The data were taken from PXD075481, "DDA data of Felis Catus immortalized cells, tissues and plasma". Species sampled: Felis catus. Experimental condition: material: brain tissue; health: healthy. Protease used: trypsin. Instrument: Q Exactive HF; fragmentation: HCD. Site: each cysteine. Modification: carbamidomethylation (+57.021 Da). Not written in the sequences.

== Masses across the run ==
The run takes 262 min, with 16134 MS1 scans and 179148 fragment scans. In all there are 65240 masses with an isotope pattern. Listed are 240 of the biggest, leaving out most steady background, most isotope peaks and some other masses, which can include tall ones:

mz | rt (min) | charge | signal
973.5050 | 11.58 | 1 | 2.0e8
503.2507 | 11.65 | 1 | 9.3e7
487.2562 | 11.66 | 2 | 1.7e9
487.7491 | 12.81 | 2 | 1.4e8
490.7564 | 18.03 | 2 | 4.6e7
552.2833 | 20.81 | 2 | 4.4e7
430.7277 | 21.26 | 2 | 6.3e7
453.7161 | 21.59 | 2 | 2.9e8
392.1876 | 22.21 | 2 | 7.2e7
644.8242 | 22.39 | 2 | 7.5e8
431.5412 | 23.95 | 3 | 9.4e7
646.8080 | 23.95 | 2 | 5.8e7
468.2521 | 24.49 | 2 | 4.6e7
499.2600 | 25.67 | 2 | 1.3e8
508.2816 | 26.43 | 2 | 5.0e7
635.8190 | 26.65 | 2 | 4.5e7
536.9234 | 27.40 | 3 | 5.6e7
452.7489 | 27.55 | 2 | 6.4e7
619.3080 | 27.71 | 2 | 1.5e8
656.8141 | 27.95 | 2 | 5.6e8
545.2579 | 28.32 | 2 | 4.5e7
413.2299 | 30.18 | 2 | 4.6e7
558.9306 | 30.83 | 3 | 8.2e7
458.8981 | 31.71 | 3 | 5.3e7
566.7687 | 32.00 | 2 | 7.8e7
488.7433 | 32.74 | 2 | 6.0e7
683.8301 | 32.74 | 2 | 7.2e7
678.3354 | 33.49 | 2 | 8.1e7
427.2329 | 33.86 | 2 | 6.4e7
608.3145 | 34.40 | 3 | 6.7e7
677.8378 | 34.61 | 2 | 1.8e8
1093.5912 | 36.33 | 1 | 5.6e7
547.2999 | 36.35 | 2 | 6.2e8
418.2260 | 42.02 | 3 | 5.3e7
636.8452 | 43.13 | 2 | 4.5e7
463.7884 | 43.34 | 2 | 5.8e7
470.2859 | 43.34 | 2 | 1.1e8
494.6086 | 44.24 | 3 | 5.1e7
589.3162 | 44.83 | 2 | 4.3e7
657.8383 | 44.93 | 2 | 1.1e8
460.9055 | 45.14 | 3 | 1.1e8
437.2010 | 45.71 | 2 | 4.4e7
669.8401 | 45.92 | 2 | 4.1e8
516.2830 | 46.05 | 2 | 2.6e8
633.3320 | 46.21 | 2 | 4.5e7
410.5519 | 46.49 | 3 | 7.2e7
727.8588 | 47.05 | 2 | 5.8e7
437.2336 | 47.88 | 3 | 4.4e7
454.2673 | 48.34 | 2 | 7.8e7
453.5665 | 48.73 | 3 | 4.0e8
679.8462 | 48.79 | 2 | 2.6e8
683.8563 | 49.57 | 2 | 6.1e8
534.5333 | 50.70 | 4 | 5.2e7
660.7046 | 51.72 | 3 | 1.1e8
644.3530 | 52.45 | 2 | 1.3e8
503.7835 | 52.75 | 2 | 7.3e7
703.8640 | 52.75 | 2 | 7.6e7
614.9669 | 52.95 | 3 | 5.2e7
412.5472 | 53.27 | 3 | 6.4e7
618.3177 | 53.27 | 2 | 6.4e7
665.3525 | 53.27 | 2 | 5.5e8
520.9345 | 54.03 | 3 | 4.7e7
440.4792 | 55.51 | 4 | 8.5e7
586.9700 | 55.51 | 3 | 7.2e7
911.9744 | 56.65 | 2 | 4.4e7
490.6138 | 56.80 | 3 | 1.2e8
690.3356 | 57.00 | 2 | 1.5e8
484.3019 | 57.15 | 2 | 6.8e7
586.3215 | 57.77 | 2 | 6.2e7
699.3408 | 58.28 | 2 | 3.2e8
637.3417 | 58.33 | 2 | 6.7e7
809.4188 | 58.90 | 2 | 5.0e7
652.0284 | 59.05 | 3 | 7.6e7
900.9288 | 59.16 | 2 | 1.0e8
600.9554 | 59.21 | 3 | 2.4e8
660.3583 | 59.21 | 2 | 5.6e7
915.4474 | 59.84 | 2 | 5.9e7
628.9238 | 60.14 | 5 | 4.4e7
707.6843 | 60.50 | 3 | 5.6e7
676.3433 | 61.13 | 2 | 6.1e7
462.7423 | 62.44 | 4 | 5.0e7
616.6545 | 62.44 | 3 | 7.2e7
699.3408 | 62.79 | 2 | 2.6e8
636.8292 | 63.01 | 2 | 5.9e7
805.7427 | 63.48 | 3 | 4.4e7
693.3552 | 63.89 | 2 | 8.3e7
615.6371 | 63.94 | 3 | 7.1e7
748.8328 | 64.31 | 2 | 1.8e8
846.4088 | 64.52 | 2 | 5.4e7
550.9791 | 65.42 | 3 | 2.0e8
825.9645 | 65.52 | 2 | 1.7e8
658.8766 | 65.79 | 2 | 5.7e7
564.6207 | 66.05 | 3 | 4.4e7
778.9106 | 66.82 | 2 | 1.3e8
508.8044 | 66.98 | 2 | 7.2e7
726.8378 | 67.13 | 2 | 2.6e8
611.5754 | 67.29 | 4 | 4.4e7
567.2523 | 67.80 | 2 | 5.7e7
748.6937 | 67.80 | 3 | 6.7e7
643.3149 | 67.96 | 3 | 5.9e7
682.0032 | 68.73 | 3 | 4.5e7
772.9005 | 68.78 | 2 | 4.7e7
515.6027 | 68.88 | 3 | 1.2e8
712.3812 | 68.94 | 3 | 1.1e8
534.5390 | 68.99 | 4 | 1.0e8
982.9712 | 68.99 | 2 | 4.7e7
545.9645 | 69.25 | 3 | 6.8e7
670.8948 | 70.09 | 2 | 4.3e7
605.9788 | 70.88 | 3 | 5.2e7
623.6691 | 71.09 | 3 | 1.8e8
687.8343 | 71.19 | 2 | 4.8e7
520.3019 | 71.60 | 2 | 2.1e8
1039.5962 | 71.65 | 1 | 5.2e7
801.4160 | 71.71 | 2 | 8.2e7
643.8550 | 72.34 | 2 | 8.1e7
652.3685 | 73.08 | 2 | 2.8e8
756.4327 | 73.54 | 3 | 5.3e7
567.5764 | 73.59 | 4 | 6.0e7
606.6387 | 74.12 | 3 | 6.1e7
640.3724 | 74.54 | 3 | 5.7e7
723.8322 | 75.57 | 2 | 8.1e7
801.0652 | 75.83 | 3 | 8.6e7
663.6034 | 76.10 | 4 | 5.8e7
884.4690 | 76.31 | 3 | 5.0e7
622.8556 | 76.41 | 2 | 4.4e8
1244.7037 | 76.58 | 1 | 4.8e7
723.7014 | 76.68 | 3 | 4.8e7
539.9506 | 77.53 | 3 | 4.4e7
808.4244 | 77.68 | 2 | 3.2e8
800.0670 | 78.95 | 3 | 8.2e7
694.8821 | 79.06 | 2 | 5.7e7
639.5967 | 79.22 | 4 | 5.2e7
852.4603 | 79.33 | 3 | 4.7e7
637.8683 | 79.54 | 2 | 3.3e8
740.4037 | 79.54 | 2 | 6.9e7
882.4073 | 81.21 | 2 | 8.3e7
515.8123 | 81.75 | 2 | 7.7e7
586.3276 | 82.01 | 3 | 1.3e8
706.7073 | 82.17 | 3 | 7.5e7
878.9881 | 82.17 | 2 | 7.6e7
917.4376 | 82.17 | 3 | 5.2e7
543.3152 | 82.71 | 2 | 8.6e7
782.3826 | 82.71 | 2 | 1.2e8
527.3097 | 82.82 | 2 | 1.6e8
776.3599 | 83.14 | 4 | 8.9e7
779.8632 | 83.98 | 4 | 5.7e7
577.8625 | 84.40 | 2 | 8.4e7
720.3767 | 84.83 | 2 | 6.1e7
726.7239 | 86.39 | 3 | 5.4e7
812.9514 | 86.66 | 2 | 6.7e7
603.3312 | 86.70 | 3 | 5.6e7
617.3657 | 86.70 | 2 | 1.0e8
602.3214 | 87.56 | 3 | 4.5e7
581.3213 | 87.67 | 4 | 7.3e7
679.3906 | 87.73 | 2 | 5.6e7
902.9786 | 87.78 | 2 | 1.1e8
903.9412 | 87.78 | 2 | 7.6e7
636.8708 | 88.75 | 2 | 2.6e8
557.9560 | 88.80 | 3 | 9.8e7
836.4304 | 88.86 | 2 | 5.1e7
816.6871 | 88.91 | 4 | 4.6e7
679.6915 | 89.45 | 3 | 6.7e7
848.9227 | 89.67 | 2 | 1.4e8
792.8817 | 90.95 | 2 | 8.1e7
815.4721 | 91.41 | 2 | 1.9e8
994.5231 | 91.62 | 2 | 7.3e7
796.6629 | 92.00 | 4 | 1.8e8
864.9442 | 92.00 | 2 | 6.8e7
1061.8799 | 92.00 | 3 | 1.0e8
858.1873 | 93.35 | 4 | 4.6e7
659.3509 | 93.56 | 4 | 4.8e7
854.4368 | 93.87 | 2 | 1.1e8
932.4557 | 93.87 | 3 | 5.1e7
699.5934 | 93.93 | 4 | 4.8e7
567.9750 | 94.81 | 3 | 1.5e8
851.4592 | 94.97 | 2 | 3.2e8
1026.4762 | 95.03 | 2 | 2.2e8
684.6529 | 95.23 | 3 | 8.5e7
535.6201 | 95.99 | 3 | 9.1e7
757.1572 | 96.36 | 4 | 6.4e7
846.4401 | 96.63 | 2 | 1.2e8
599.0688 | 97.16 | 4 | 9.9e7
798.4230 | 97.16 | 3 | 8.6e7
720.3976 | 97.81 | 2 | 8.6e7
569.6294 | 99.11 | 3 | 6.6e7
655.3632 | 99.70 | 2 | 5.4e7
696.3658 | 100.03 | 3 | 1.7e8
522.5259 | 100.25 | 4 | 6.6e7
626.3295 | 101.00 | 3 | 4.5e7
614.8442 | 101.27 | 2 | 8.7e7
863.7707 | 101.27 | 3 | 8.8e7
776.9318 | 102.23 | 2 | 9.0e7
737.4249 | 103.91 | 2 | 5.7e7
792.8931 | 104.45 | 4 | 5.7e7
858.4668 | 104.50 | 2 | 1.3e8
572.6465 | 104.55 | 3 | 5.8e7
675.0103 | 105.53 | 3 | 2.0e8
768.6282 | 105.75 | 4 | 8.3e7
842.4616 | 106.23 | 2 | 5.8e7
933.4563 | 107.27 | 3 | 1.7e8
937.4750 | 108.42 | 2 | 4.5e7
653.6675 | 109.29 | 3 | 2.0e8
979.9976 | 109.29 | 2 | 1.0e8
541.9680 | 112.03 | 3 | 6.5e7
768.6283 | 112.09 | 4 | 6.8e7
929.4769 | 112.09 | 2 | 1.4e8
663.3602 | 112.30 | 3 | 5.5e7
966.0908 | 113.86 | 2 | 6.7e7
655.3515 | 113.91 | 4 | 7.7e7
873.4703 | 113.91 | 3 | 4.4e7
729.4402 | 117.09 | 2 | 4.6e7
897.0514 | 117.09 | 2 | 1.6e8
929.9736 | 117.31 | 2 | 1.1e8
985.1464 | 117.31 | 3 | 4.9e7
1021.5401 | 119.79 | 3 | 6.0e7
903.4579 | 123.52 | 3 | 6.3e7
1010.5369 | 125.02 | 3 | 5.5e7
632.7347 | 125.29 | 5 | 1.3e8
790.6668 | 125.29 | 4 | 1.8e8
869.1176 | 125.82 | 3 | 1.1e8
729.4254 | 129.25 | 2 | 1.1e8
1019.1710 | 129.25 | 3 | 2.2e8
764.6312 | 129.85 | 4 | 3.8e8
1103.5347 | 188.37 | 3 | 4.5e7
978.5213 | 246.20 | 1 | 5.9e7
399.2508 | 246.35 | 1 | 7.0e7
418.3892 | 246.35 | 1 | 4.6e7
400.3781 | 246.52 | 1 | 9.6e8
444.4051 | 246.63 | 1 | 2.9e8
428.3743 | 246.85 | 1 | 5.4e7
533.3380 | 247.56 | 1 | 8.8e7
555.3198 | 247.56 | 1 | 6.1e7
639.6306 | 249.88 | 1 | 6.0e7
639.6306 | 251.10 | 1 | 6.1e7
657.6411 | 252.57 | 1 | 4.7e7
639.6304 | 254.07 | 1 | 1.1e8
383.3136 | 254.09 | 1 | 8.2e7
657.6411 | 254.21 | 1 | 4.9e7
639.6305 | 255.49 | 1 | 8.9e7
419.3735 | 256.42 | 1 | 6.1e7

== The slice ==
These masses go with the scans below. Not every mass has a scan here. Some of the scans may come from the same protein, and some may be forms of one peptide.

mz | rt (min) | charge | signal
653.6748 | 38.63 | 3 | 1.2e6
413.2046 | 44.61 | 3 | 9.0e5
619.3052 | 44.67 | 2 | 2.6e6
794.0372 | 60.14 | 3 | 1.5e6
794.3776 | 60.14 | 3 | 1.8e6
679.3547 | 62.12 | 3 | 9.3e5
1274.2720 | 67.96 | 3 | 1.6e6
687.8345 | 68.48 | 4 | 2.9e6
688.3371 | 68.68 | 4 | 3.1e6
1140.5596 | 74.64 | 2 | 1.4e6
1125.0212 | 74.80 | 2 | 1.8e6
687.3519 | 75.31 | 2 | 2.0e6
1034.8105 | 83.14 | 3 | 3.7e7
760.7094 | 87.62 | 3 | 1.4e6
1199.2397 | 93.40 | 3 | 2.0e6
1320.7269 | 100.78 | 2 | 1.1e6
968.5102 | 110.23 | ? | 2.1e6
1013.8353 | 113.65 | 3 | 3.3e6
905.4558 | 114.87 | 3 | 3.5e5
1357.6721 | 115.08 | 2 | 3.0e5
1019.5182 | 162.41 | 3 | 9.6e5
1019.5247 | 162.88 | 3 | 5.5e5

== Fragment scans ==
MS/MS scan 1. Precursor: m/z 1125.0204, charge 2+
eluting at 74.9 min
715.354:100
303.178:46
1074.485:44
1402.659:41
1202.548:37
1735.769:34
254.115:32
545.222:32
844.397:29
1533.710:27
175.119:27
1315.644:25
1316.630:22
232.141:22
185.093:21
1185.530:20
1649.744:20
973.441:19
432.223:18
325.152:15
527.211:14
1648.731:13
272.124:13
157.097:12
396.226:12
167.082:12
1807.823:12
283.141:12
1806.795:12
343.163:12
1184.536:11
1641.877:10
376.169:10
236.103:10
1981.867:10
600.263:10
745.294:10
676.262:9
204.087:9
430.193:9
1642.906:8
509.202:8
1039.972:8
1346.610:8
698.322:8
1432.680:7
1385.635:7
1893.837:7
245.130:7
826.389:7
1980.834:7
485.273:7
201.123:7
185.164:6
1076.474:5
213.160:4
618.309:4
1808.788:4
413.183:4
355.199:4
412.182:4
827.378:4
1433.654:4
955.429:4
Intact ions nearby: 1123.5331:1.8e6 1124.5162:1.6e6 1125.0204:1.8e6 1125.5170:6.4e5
Ion assignments: [(175.12, "y1 +R"), (232.14, "y2 +G"), (303.18, "y3 +A"), (432.22, "y4 +E"), (618.31, "y5 +W"), (715.35, "y6 +P"), (844.40, "y7 +E"), (973.44, "y8 +E"), (1074.49, "y9 +T"), (1202.55, "y10 +Q"), (1315.64, "y11 +L"), (1402.66, "y12 +S"), (1533.71, "y13 +M"), (1648.73, "y14 +D"), (1735.77, "y15 +S"), (1806.80, "y16 +A"), (1893.84, "y17 +S"), (355.20, "b4"), (698.32, "y6-NH3"), (826.39, "y7-H2O"), (827.38, "y7-NH3"), (955.43, "y8-H2O"), (1184.54, "y10-H2O"), (1185.53, "y10-NH3"), (1385.64, "y12-NH3"), (157.10, "int. PS-CO"), (167.08, "int. PS-H2O"), (185.09, "int. PS"), (201.12, "int. SL"), (254.12, "int. PSS-H2O"), (272.12, "int. PSS"), (343.16, "int. PSSA"), (413.18, "int. EPW"), (430.19, "int. PSSAS"), (545.22, "int. PSSASD"), (1649.74, "y14 13C")]
Match: GLPSSASDMSLQTEEPWEAGR at M+1
ID confidence: 99%

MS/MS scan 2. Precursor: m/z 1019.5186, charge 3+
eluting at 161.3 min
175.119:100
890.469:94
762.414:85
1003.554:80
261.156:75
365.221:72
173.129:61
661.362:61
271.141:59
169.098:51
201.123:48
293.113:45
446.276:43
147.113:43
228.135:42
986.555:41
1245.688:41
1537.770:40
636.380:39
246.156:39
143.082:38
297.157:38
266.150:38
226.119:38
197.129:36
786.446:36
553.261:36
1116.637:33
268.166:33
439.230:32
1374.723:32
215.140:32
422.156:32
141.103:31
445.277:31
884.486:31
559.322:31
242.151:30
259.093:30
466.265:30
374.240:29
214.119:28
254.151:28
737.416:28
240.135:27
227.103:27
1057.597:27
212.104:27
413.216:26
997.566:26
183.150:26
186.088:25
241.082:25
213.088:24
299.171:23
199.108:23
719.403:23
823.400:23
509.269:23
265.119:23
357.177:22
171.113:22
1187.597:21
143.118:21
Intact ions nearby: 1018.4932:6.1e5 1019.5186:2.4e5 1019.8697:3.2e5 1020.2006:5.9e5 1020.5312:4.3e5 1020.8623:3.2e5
Ion assignments: [(175.12, "y1 +R"), (246.16, "y2 +A"), (446.28, "y4 +SI"), (661.36, "y6 +SQ"), (762.41, "y7 +T"), (890.47, "y8 +Q"), (1003.55, "y9 +L"), (1116.64, "y10 +I"), (1245.69, "y11 +E"), (1374.72, "y12 +E"), (1537.77, "y13 +Y"), (143.08, "b2 +AA"), (271.14, "b3 +Q"), (439.23, "b5 +PA"), (823.40, "b9"), (266.15, "int. PAP"), (297.16, "int. AQP"), (357.18, "int. TPAS"), (422.16, "int. YEE"), (553.26, "int. PAPEGT")]
Match: AAQPAPEGTPASLGTAVYEEILQTSQSIAR
ID confidence: 99%
Probably mixed in: TVPPAVTGITFLSGGQSEEEASINLNAINK (3+), giving y1 147.11, b2 201.12, y2 261.16, y3 374.24, y4 445.28, b5 466.27, y5 559.32, y7 786.45, y10 1057.60

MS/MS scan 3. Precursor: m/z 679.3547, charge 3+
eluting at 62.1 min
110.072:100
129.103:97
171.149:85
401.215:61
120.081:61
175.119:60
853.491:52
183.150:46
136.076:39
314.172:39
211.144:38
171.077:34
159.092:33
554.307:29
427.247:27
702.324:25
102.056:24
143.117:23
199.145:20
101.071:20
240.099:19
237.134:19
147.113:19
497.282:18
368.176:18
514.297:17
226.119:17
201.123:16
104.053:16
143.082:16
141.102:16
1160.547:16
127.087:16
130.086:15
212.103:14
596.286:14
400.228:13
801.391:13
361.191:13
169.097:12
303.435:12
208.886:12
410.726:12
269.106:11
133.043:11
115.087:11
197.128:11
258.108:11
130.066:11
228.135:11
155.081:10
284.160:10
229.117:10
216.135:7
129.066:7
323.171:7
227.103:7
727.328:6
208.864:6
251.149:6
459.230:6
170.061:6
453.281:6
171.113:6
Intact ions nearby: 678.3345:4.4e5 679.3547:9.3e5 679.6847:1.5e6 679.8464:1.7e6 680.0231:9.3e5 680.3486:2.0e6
Ion assignments: [(175.12, "y1 +R"), (401.22, "y3 +PE"), (514.30, "y4 +I"), (853.49, "y7 +PNK"), (427.25, "y7 2+"), (211.14, "b2 +LP"), (183.15, "a2"), (453.28, "int. PNKI"), (101.07, "imm Q"), (102.06, "imm E"), (133.04, "imm C(cam)"), (159.09, "imm W")]
Match: LPLWQQACADPNKIPER
ID confidence: 90%

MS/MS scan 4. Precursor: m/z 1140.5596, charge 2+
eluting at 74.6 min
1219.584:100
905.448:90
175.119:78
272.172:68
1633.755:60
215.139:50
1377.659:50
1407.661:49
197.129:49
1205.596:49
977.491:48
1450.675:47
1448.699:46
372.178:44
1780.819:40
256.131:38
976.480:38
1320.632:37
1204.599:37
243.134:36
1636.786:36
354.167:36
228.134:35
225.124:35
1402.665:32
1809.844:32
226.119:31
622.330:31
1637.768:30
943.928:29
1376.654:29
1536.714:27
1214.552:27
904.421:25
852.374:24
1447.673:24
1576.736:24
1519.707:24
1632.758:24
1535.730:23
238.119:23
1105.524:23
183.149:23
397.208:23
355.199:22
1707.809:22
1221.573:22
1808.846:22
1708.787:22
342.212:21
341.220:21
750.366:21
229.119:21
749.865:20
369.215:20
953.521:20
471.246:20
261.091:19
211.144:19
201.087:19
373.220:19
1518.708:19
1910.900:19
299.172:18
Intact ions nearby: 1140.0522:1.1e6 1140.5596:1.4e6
Ion assignments: [(175.12, "y1 +R"), (272.17, "y2 +P"), (373.22, "y3 +T"), (904.42, "y7"), (1219.58, "y10 +PAF"), (1320.63, "y11 +T"), (1407.66, "y12 +S"), (1535.73, "y13 +Q"), (1707.81, "y15 +AT"), (1808.85, "y16 +T"), (243.13, "b2 +EI"), (372.18, "b3 +E"), (471.25, "b4 +V"), (1518.71, "y13-NH3"), (225.12, "b2-H2O"), (354.17, "b3-H2O"), (215.14, "a2"), (1519.71, "y13-NH3 13C"), (1809.84, "y16 13C")]
Match: EIEVTATQSTPAFLCEETPR at M+1
ID confidence: 98%

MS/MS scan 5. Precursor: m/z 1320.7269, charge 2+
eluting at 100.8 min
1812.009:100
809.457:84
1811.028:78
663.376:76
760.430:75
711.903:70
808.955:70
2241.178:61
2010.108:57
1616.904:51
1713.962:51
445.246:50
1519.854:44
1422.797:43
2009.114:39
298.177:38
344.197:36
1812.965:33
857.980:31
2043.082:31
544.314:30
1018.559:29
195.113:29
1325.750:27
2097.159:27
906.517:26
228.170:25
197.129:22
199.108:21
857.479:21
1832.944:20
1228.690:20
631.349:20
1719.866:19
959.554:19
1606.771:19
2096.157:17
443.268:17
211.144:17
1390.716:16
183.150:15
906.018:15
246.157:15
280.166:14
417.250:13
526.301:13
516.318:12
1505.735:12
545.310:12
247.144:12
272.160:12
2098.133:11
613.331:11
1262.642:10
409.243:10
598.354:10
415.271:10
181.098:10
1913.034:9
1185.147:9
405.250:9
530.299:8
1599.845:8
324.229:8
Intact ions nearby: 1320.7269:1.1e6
Ion assignments: [(246.16, "y2 +AR"), (545.31, "y5 +AVE"), (959.55, "y9"), (1262.64, "y12 +GMD"), (1390.72, "y13 +Q"), (1505.74, "y14 +D"), (1606.77, "y15 +T"), (1719.87, "y16 +L"), (1832.94, "y17 +I"), (2043.08, "y19 +PI"), (2241.18, "y21 +PT"), (1185.15, "y22 2+ +K"), (272.16, "b3 +TAV"), (598.35, "b6 +KPT"), (2096.16, "b20"), (2097.16, "b20 13C")]
Match: TAVKPTPIILTDQGMDLTSLAVEAR
ID confidence: 99%
Probably mixed in: TPVFVSPTPPPPPPPLPSALSTSSLR (2+), giving b2 199.11, b3 298.18, b4 445.25, b5 544.31, b6 631.35, y10 1018.56, y12 1228.69, y13 1325.75, y14 1422.80, y15 1519.85, y16 1616.90, y17 1713.96, y20 2009.11

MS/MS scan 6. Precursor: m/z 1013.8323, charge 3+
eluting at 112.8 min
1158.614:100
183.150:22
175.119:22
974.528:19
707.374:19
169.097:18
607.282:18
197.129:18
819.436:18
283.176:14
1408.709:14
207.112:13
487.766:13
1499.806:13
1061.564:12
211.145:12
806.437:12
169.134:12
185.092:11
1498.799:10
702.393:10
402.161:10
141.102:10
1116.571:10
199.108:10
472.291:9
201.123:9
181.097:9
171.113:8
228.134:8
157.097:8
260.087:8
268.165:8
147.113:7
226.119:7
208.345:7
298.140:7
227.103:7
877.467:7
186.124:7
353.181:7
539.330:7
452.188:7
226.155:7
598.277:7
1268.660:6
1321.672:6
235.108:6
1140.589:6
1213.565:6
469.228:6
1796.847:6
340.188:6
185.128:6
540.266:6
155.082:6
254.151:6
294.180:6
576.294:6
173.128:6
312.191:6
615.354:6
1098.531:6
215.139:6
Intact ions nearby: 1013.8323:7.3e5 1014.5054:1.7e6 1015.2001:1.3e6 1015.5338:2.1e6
Ion assignments: [(175.12, "y1 +R"), (707.37, "y7"), (806.44, "y8 +V"), (877.47, "y9 +A"), (974.53, "y10 +P"), (487.77, "y10 2+"), (1061.56, "y11 +S"), (1158.61, "y12 +P"), (1321.67, "y13 +Y"), (1408.71, "y14 +S"), (235.11, "b2 +FS"), (1116.57, "b10"), (1140.59, "y12-H2O"), (1098.53, "b10-H2O"), (207.11, "a2"), (268.17, "int. PAV"), (340.19, "int. PIE"), (353.18, "int. PSPA"), (469.23, "int. PIEE"), (540.27, "int. PIEEA")]
Match: FSPIEEAKDVESDLASYPSPAVSSSLASR
ID confidence: 90%

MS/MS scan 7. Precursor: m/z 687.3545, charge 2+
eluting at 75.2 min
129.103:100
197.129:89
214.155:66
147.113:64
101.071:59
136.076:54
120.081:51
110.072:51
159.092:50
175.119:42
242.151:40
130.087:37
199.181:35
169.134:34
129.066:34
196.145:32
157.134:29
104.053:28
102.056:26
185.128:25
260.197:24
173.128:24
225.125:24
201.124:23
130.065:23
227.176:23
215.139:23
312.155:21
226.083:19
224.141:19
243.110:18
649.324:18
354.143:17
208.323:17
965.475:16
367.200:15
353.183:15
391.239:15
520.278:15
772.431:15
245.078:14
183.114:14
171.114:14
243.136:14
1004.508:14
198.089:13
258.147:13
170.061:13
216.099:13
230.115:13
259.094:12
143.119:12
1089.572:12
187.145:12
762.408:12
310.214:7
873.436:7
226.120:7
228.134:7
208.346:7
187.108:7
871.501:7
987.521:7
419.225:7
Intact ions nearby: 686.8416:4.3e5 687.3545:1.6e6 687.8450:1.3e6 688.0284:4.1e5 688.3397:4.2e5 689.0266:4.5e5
Ion assignments: [(147.11, "y1 +K"), (260.20, "y2 +L"), (391.24, "y3 +M"), (520.28, "y4 +E"), (649.32, "y5 +E"), (762.41, "y6 +L"), (1004.51, "y8 +NQ"), (242.15, "b2 +QI"), (129.10, "y1-H2O"), (130.09, "y1-NH3"), (873.44, "y7-NH3"), (224.14, "b2-H2O"), (225.13, "b2-NH3"), (353.18, "b3-NH3"), (965.48, "b8-H2O"), (101.07, "a1"), (214.16, "a2"), (102.06, "imm E"), (104.05, "imm M")]
Match: QIQNQLEEMLK
ID confidence: 99%

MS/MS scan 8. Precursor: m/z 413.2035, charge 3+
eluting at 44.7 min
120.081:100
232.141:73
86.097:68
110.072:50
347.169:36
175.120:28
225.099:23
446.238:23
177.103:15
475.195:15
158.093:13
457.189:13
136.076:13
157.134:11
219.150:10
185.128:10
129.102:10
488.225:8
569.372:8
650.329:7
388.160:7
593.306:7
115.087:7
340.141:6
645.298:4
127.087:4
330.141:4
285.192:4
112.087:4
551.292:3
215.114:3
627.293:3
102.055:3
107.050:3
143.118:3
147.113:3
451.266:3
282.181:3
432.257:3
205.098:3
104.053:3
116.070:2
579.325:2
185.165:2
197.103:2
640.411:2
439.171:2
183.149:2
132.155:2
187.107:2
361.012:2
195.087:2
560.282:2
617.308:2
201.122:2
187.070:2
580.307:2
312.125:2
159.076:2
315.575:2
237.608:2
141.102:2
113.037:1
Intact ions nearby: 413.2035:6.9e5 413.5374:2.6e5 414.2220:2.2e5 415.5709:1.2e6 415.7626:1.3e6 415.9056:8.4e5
Ion assignments: [(175.12, "y1 +R"), (232.14, "y2 +G"), (347.17, "y3 +D"), (446.24, "y4 +V"), (593.31, "y5 +F"), (650.33, "y6 +G"), (225.10, "b2 +HS"), (388.16, "b3 +Y"), (475.20, "b4 +S"), (645.30, "b6 +LG"), (158.09, "y1-NH3"), (215.11, "y2-NH3"), (330.14, "y3-NH3"), (457.19, "b4-H2O"), (627.29, "b6-H2O"), (197.10, "a2"), (617.31, "a6"), (177.10, "int. GF-CO"), (201.12, "int. SL"), (205.10, "int. GF"), (86.10, "imm L/I"), (110.07, "imm H"), (112.09, "imm R-NH3"), (120.08, "imm F"), (136.08, "imm Y")]
Match: HSYSLGFVDGR
ID confidence: 99%

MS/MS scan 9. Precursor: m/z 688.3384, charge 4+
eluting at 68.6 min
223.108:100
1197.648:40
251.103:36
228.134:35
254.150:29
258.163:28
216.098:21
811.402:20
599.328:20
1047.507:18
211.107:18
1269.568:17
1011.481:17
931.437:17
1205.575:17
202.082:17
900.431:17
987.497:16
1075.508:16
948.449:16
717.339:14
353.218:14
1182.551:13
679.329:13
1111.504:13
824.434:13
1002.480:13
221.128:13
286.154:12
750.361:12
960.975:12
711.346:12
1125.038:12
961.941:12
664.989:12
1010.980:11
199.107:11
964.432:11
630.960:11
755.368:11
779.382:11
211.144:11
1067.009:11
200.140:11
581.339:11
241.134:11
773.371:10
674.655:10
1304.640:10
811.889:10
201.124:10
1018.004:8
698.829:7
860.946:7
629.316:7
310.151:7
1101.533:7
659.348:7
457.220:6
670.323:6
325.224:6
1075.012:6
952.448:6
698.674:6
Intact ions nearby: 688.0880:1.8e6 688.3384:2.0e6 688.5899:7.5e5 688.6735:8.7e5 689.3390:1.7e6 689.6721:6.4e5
Ion assignments: [(824.43, "y8"), (987.50, "y9 +Y"), (1197.65, "y11 +PL"), (599.33, "y11 2+"), (860.95, "y15 2+"), (960.98, "y17 2+ +AE"), (1011.48, "y18 2+ +T"), (674.66, "y18 3+"), (1075.51, "y19 2+ +Q"), (717.34, "y19 3+"), (1125.04, "y20 2+ +V"), (750.36, "y20 3+"), (779.38, "y21 3+ +S"), (251.10, "b2 +SY"), (659.35, "y12-NH3 2+"), (952.45, "y17-NH3 2+"), (1002.48, "y18-H2O 2+"), (1067.01, "y19-NH3 2+"), (223.11, "a2")]
Match: SYYSVQTAEWQ[Deamidated]AHPLYGSHTGLPR at M+1
ID confidence: 55%
Also possible: SYYSVQTAEWQAHPLYGSHTGLPR at M+2 - 10%; another sequence or form - 35%
The 1 Da shift has two readings: isotope or deamidation.

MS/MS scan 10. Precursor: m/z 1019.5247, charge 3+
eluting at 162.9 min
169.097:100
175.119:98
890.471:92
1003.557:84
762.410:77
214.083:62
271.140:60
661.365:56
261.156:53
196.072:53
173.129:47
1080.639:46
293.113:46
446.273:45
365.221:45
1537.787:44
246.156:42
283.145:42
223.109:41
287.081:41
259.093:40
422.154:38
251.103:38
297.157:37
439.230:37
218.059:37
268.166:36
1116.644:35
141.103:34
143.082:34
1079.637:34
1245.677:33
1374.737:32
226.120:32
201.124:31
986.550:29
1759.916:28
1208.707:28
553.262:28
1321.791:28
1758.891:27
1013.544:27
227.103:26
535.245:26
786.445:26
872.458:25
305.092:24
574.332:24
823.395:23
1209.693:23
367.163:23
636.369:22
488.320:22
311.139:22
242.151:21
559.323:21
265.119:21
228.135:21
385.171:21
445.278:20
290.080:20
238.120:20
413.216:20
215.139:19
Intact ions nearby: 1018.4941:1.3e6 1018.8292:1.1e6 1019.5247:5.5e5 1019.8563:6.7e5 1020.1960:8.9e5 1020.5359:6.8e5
The same precursor as scan 2, but 2 min later. Shared peaks include scan 2's y4, y6, y7, y8, y9, y10, y11 and y13.
Ion assignments: [(175.12, "y1 +R"), (246.16, "y2 +A"), (446.27, "y4 +SI"), (574.33, "y5 +Q"), (661.37, "y6 +S"), (762.41, "y7 +T"), (890.47, "y8 +Q"), (1003.56, "y9 +L"), (1116.64, "y10 +I"), (1245.68, "y11 +E"), (1537.79, "y13 +YE"), (143.08, "b2 +AA"), (271.14, "b3 +Q"), (439.23, "b5 +PA"), (823.40, "b9"), (872.46, "y8-H2O"), (297.16, "int. AQP"), (385.17, "int. PEGT"), (422.15, "int. YEE"), (553.26, "int. PAPEGT")]
Match: AAQPAPEGTPASLGTAVYEEILQTSQSIAR
ID confidence: 99%

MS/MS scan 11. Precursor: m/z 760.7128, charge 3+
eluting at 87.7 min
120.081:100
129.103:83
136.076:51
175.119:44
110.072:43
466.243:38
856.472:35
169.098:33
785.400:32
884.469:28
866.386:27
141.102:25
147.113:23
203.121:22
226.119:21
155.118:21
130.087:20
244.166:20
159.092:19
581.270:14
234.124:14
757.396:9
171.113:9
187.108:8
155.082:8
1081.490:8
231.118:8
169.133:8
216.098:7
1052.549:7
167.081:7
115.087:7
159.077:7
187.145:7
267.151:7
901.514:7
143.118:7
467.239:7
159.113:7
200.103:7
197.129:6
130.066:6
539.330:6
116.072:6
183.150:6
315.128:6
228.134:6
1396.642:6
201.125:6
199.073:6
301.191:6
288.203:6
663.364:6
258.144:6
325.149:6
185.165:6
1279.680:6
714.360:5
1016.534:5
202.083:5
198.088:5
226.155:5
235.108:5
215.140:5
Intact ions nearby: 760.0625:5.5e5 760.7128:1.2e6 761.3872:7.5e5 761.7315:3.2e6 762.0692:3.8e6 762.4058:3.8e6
Ion assignments: [(175.12, "y1 +R"), (466.24, "y4 +YGA"), (581.27, "y5 +D"), (866.39, "y8 +GLD"), (1081.49, "y10 +SQ"), (1396.64, "y13 +PAF"), (714.36, "b6"), (785.40, "b7 +A"), (884.47, "b8 +V"), (1052.55, "b10 +PA"), (757.40, "a7"), (856.47, "a8"), (258.14, "int. SVA"), (120.08, "imm F"), (136.08, "imm Y")]
Match: [Gln->pyro-Glu]-QRPYSVAVPAFSQGLDDYGAR
ID confidence: 90%

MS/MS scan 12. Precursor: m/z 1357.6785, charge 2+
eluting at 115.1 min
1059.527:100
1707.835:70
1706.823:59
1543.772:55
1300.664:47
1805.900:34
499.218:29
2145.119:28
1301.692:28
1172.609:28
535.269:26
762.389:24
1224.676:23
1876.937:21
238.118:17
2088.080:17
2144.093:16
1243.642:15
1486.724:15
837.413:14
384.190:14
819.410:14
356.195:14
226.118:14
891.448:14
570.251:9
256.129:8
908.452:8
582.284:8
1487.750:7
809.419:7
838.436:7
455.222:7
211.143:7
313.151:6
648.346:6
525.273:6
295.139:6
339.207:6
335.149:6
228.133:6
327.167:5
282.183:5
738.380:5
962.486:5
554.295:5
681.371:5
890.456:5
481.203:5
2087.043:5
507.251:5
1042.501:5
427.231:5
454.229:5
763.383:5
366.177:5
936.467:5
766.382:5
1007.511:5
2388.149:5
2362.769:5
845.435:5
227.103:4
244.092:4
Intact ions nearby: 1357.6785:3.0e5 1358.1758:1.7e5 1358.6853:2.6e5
Ion assignments: [(335.15, "y2 +CR"), (535.27, "y4 +SL"), (648.35, "y5 +I"), (762.39, "y6 +N"), (891.45, "y7 +E"), (962.49, "y8 +A"), (1059.53, "y9 +P"), (1172.61, "y10 +L"), (1243.64, "y11 +A"), (1300.66, "y12 +G"), (1486.72, "y13 +W"), (1543.77, "y14 +G"), (1706.82, "y15 +Y"), (1805.90, "y16 +V"), (1876.94, "y17 +A"), (2087.04, "y19 +PL"), (2144.09, "y20 +G"), (256.13, "b3 +APS"), (327.17, "b4 +A"), (384.19, "b5 +G"), (455.22, "b6 +A"), (570.25, "b7 +D"), (837.41, "b10 +GPL"), (908.45, "b11 +A"), (1007.51, "b12 +V"), (1042.50, "y9-NH3"), (763.38, "y14-H2O 2+"), (238.12, "b3-H2O"), (366.18, "b5-H2O"), (819.41, "b10-H2O"), (228.13, "a3"), (356.20, "a5"), (427.23, "a6"), (809.42, "a10"), (211.14, "int. PL"), (244.09, "int. EN"), (282.18, "int. PLA"), (313.15, "int. PSAG"), (499.22, "int. PSAGAD"), (1707.84, "y15 13C")]
Match: APSAGADGPLAVYGWGALPAENISLCR at M+1
ID confidence: 99%

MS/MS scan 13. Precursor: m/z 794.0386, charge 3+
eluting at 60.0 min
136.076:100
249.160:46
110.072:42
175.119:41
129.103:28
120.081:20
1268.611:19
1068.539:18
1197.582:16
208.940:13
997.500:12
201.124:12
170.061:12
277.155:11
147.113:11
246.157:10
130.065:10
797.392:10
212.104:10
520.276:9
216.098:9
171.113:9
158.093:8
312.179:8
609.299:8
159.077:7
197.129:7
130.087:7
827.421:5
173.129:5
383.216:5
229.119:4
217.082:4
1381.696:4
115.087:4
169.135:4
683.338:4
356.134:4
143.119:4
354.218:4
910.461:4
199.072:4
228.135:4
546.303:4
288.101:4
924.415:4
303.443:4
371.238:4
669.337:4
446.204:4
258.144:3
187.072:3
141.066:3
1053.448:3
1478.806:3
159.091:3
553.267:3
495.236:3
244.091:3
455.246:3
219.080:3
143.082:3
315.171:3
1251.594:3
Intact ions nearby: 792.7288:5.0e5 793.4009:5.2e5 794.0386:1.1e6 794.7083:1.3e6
Ion assignments: [(175.12, "y1 +R"), (312.18, "y2 +H"), (383.22, "y3 +A"), (520.28, "y4 +H"), (683.34, "y5 +Y"), (797.39, "y6 +N"), (910.46, "y7 +L"), (997.50, "y8 +S"), (1068.54, "y9 +A"), (1197.58, "y10 +E"), (1268.61, "y11 +A"), (1381.70, "y12 +L"), (277.16, "b2 +LY"), (158.09, "y1-NH3"), (1251.59, "y11-NH3"), (249.16, "a2"), (141.07, "int. AS-H2O"), (159.08, "int. AS"), (173.13, "int. SL-CO"), (199.07, "int. DT-H2O"), (201.12, "int. SL"), (216.10, "int. TN"), (217.08, "int. DT"), (219.08, "int. SM"), (228.14, "int. NL"), (110.07, "imm H"), (136.08, "imm Y")]
Match: LYSSMSDTNLAEASLNYHAHR
ID confidence: 99%

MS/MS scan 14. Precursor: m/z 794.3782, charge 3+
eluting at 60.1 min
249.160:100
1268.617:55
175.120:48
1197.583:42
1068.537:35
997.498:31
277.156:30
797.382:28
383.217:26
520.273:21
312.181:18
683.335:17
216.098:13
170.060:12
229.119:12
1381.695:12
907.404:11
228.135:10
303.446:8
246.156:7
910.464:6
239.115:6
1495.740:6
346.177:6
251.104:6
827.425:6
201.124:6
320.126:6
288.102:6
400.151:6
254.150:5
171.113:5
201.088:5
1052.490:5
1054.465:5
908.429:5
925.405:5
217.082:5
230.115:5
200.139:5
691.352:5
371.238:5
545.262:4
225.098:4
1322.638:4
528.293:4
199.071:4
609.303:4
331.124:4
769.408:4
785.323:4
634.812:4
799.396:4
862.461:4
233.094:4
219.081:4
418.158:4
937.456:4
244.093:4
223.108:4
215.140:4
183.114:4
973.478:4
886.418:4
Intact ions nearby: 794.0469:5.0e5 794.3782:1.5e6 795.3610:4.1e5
Ion assignments: [(175.12, "y1 +R"), (312.18, "y2 +H"), (383.22, "y3 +A"), (520.27, "y4 +H"), (683.34, "y5 +Y"), (797.38, "y6 +N"), (910.46, "y7 +L"), (997.50, "y8 +S"), (1068.54, "y9 +A"), (1197.58, "y10 +E"), (1268.62, "y11 +A"), (634.81, "y11 2+"), (1381.70, "y12 +L"), (691.35, "y12 2+"), (1495.74, "y13 +N"), (1052.49, "y19 2+"), (277.16, "b2 +LY"), (346.18, "b3-H2O"), (249.16, "a2"), (183.11, "int. SL-H2O"), (199.07, "int. DT-H2O"), (200.14, "int. NL-CO"), (201.09, "int. AE"), (201.12, "int. SL"), (216.10, "int. TN"), (217.08, "int. DT"), (219.08, "int. SM"), (223.11, "int. YS-CO"), (228.14, "int. NL"), (233.09, "int. YS-H2O"), (251.10, "int. YS"), (331.12, "int. DTN"), (418.16, "int. SDTN")]
Match: LYSSMSDTNLAEASLNYHAHR at M+1
ID confidence: 95%

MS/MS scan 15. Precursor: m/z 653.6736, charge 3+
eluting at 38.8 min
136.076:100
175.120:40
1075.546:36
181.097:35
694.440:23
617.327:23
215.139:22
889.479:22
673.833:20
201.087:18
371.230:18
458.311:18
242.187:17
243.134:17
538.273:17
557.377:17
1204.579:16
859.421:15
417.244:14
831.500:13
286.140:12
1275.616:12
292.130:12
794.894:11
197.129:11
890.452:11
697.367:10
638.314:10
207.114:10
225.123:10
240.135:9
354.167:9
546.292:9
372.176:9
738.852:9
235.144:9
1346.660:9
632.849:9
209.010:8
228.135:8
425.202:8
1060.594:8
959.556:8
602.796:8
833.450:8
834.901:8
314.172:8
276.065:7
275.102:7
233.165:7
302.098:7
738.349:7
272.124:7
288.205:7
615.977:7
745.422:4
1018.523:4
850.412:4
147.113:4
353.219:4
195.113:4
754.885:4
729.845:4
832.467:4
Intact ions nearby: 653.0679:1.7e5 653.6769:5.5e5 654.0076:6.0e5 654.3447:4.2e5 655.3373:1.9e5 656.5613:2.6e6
Ion assignments: [(175.12, "y1 +R"), (417.24, "y3 +LE"), (546.29, "y4 +E"), (617.33, "y5 +A"), (745.42, "y6 +K"), (832.47, "y7 +S"), (889.48, "y8 +G"), (1018.52, "y9 +E"), (1075.55, "y10 +G"), (538.27, "y10 2+"), (1204.58, "y11 +E"), (602.80, "y11 2+"), (1275.62, "y12 +A"), (638.31, "y12 2+"), (1346.66, "y13 +A"), (673.83, "y13 2+"), (738.35, "y14 2+ +E"), (794.89, "y15 2+ +L"), (859.42, "y16 2+ +E"), (615.98, "y17 3+ +K"), (242.19, "b2 +LK"), (371.23, "b3 +E"), (729.85, "y14-NH3 2+"), (850.41, "y16-H2O 2+"), (353.22, "b3-H2O"), (272.12, "int. EAA"), (314.17, "int. LEA"), (354.17, "int. ELE-H2O"), (372.18, "int. ELE"), (738.85, "y14 2+ 13C")]
Match: LKELEAAEGEGSKAELER
ID confidence: 99%

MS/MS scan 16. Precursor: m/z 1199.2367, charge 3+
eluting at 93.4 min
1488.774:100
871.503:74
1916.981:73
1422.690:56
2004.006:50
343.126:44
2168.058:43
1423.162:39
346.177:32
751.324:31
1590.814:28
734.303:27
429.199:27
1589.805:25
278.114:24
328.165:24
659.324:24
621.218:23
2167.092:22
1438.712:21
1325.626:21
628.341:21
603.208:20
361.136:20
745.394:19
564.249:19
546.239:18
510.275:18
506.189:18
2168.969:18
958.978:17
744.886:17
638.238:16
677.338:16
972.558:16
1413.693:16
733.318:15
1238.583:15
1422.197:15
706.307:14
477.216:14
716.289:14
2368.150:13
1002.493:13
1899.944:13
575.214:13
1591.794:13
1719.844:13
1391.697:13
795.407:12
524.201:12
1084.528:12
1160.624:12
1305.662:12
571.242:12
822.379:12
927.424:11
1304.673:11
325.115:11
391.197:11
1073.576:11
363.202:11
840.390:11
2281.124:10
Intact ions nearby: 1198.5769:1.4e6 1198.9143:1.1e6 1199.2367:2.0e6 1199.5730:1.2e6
Ion assignments: [(871.50, "y8"), (972.56, "y9 +T"), (1073.58, "y10 +T"), (1160.62, "y11 +S"), (1304.67, "y13 +GS"), (1391.70, "y14 +S"), (1488.77, "y15 +P"), (744.89, "y15 2+"), (1589.81, "y16 +T"), (795.41, "y16 2+"), (1916.98, "y19 +PTE"), (958.98, "y19 2+"), (2004.01, "y20 +S"), (1002.49, "y20 2+"), (2167.09, "y21 +Y"), (1422.20, "y27 2+"), (361.14, "b4"), (524.20, "b5 +Y"), (638.24, "b6 +N"), (751.32, "b7 +L"), (1899.94, "y19-NH3"), (1413.69, "y27-NH3 2+"), (343.13, "b4-H2O"), (506.19, "b5-H2O"), (621.22, "b6-NH3"), (733.32, "b7-H2O"), (734.30, "b7-NH3"), (278.11, "int. YN"), (328.17, "int. PTF-H2O"), (346.18, "int. PTF"), (391.20, "int. YNL"), (429.20, "int. PTET"), (477.22, "int. PTFM"), (564.25, "int. PTFMS"), (745.39, "y15 2+ 13C"), (1422.69, "y27 2+ 13C"), (1590.81, "y16 13C")]
Match: SGSEYNLPTFMSLYSPTETPSGSSTTPSSSRPLK at M+2
ID confidence: 90%

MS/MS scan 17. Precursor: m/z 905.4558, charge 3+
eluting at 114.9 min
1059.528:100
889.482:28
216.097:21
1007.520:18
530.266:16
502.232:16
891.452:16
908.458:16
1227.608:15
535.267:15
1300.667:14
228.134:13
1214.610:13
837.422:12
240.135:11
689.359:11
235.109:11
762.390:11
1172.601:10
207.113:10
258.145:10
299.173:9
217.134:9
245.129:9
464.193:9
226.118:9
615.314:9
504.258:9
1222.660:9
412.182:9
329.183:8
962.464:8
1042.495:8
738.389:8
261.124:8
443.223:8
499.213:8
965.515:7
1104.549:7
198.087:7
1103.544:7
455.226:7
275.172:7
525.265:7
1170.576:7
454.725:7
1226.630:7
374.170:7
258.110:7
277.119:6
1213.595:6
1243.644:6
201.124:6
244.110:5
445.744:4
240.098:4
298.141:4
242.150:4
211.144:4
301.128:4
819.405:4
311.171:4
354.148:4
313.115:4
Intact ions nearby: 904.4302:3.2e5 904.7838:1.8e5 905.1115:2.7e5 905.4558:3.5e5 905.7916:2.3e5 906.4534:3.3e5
Ion assignments: [(535.27, "y4"), (762.39, "y6 +NI"), (891.45, "y7 +E"), (962.46, "y8 +A"), (1059.53, "y9 +P"), (530.27, "y9 2+"), (1172.60, "y10 +L"), (1243.64, "y11 +A"), (1300.67, "y12 +G"), (455.23, "b6"), (837.42, "b10"), (908.46, "b11 +A"), (1007.52, "b12 +V"), (1170.58, "b13 +Y"), (1227.61, "b14 +G"), (1042.50, "y9-NH3"), (1226.63, "y11-NH3"), (819.41, "b10-H2O"), (228.13, "a3"), (198.09, "int. SAG-H2O"), (201.12, "int. IS"), (211.14, "int. PL"), (216.10, "int. SAG"), (242.15, "int. GAL"), (244.11, "int. GW"), (298.14, "int. PAE"), (301.13, "int. GWG"), (412.18, "int. PAEN"), (464.19, "int. YGWG"), (499.21, "int. PSAGAD"), (525.27, "int. PAENI")]
Match: APSAGADGPLAVYGWGALPAENISLCR at M+1
ID confidence: 99%

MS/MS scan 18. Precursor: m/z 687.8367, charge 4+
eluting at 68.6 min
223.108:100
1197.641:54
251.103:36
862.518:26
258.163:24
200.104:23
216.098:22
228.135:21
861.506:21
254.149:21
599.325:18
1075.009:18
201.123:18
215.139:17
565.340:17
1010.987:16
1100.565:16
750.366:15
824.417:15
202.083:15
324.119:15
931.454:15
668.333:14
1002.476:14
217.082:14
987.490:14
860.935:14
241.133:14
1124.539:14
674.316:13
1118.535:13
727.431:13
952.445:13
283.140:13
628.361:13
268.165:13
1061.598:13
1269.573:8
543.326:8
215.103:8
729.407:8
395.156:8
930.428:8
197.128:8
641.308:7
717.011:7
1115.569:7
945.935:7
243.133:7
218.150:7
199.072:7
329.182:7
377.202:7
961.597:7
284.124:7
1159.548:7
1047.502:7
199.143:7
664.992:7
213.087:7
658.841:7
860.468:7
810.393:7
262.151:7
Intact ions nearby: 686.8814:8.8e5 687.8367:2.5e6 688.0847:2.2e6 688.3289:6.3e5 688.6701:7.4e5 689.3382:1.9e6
Ion assignments: [(543.33, "y5"), (824.42, "y8 +GSH"), (987.49, "y9 +Y"), (1100.57, "y10 +L"), (1197.64, "y11 +P"), (599.33, "y11 2+"), (1010.99, "y18 2+"), (1075.01, "y19 2+ +Q"), (717.01, "y19 3+"), (1124.54, "y20 2+ +V"), (251.10, "b2 +SY"), (658.84, "y12-H2O 2+"), (1002.48, "y18-NH3 2+"), (1115.57, "y20-H2O 2+"), (1159.55, "y21-NH3 2+"), (223.11, "a2"), (268.17, "int. GLP"), (329.18, "int. VQT")]
Match: SYYSVQTAEWQAHPLYGSHTGLPR
ID confidence: 90%

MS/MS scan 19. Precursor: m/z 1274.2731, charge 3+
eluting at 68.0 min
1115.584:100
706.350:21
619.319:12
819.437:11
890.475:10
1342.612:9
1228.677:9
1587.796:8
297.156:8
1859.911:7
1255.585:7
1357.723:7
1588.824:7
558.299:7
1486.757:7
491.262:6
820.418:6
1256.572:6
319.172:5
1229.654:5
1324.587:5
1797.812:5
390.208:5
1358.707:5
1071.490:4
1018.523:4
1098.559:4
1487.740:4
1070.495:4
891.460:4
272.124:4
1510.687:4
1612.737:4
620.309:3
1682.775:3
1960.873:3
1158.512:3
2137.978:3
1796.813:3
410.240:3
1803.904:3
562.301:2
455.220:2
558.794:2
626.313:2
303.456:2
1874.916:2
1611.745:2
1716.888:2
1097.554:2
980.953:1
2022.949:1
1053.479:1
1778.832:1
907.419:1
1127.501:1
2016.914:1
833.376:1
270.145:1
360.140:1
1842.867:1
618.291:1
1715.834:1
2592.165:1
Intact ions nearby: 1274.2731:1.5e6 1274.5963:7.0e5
Ion assignments: [(319.17, "y3 +SGR"), (390.21, "y4 +A"), (491.26, "y5 +T"), (562.30, "y6 +A"), (619.32, "y7 +G"), (706.35, "y8 +S"), (819.44, "y9 +L"), (890.48, "y10 +A"), (1018.52, "y11 +Q"), (1115.58, "y12 +P"), (558.30, "y12 2+"), (1228.68, "y13 +I"), (1357.72, "y14 +E"), (1486.76, "y15 +E"), (1587.80, "y16 +T"), (1715.83, "y17 +Q"), (1859.91, "y19 +GS"), (2022.95, "y20 +Y"), (2137.98, "y21 +N[Deamidated]"), (272.12, "b3 +SPS"), (626.31, "b7"), (907.42, "b10 +GHS"), (1070.50, "b11 +Y"), (1127.50, "b12 +G"), (1255.59, "b13 +Q"), (1342.61, "b14 +S"), (1510.69, "b16 +PA"), (1611.75, "b17 +T"), (1682.78, "b18 +A"), (1797.81, "b19 +N[Deamidated]"), (1960.87, "b20 +Y"), (980.95, "b20 2+"), (1097.55, "y12-H2O"), (1098.56, "y12-NH3"), (1842.87, "y19-NH3"), (1324.59, "b14-H2O"), (833.38, "b18-NH3 2+"), (1158.51, "b24-H2O 2+"), (270.15, "int. PAT"), (297.16, "int. PQA"), (360.14, "int. TEE"), (410.24, "int. IPQA"), (1071.49, "b11 13C"), (1612.74, "b17 13C")]
Match: SPSPSAVGHSYGQSPATAN[Deamidated]YGSQTEEIPQALSGATASGR at M+1
ID confidence: 50%
Also possible: SPSPSAVGHSYGQSPATANYGSQTEEIPQALSGATASGR at M+2 - 40%
The 1 Da shift has two readings: isotope or deamidation.

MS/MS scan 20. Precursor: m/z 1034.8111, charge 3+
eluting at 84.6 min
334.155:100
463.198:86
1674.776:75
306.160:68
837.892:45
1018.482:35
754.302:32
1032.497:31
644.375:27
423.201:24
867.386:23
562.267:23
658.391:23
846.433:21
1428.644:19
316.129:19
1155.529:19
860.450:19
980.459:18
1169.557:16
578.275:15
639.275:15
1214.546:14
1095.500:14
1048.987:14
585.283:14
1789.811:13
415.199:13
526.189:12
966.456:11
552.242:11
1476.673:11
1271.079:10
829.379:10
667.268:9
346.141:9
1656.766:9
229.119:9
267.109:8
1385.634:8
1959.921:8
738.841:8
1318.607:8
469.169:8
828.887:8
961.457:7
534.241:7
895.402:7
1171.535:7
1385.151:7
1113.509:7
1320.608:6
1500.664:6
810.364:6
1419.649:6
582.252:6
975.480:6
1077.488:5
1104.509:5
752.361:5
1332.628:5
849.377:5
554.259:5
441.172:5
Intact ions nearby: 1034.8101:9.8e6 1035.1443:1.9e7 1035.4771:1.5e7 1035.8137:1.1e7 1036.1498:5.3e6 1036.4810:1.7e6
Ion assignments: [(658.39, "y5"), (860.45, "y7 +SD"), (975.48, "y8 +D"), (1032.50, "y9 +G"), (1169.56, "y10 +H"), (585.28, "y10 2+"), (1332.63, "y11 +Y"), (1419.65, "y12 +S"), (1476.67, "y13 +G"), (738.84, "y13 2+"), (1674.78, "y15 +PT"), (837.89, "y15 2+"), (1789.81, "y16 +D"), (895.40, "y16 2+"), (1959.92, "y18 +GI"), (980.46, "y18 2+"), (1048.99, "y19 2+ +H"), (1113.51, "y20 2+ +E"), (1214.55, "y22 2+ +SD"), (1271.08, "y23 2+ +I"), (1320.61, "y24 2+ +V"), (334.16, "b2 +FW"), (463.20, "b3 +E"), (562.27, "b4 +V"), (1428.64, "b12"), (1656.77, "y15-H2O"), (828.89, "y15-H2O 2+"), (829.38, "y15-NH3 2+"), (1104.51, "y20-H2O 2+"), (306.16, "a2"), (229.12, "int. EV"), (267.11, "int. EH"), (316.13, "int. WE"), (415.20, "int. WEV"), (423.20, "int. HGID"), (469.17, "int. SDEH")]
Match: FWEVISDEHGIDPTGSYHGDSDLQLER
ID confidence: 50%
Also possible: FWEVISDEHGIDPTGTYHGDSDLQLDR - 40%

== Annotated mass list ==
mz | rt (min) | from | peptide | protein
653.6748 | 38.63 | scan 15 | LKELEAAEGEGSKAELER | CDC37
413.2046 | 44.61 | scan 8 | HSYSLGFVDGR | BSN
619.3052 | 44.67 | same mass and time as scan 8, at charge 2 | HSYSLGFVDGR | BSN
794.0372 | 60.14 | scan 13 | LYSSMSDTNLAEASLNYHAHR | BSN
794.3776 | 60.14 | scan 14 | LYSSMSDTNLAEASLNYHAHR at M+1 | BSN
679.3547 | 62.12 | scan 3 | LPLWQQACADPNKIPER | BAIAP2
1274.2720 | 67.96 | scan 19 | SPSPSAVGHSYGQSPATAN[Deamidated]YGSQTEEIPQALSGATASGR at M+1 (uncertain) | BSN
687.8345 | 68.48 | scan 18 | SYYSVQTAEWQAHPLYGSHTGLPR | PCYOX1L
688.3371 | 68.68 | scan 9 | SYYSVQTAEWQ[Deamidated]AHPLYGSHTGLPR at M+1 (uncertain) | PCYOX1L, if the peptide is right
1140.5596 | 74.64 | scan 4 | EIEVTATQSTPAFLCEETPR at M+1 | MAP4
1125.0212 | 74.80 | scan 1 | GLPSSASDMSLQTEEPWEAGR at M+1 | BSN
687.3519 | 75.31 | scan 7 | QIQNQLEEMLK | BAIAP2
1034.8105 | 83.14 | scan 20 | FWEVISDEHGIDPTGSYHGDSDLQLER (only a guess) | TUBB2B, if the peptide is right
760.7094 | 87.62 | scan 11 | [Gln->pyro-Glu]-QRPYSVAVPAFSQGLDDYGAR | BAIAP2
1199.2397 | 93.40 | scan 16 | SGSEYNLPTFMSLYSPTETPSGSSTTPSSSRPLK at M+2 | BSN
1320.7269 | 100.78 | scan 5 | TAVKPTPIILTDQGMDLTSLAVEAR | BSN
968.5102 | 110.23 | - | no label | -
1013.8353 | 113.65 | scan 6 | FSPIEEAKDVESDLASYPSPAVSSSLASR | BSN
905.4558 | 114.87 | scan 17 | APSAGADGPLAVYGWGALPAENISLCR at M+1 | BSN
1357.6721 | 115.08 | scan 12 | APSAGADGPLAVYGWGALPAENISLCR at M+1 | BSN
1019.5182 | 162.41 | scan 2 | AAQPAPEGTPASLGTAVYEEILQTSQSIAR | BSN
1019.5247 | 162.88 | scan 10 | AAQPAPEGTPASLGTAVYEEILQTSQSIAR | BSN

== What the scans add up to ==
- Scans 1, 2, 5, 6, 8, 10, 12, 13, 14, 16, 17 and 19: 9 peptides of Zinc finger piccolo-type domain-containing protein (BSN, A0ABI7ZKT6). These scans cover residues 1150-1183, 1235-1264, 1404-1442, 1613-1639, 1665-1689, 1977-1997, 2018-2028, 2529-2549 and 3371-3399 of its 3927 residues.
- Scans 3, 7 and 11: 3 peptides of BAR/IMD domain-containing adapter protein 2 (BAIAP2, A0ABI7ZSN9). These scans cover residues 85-95, 223-239 and 486-506 of its 552 residues.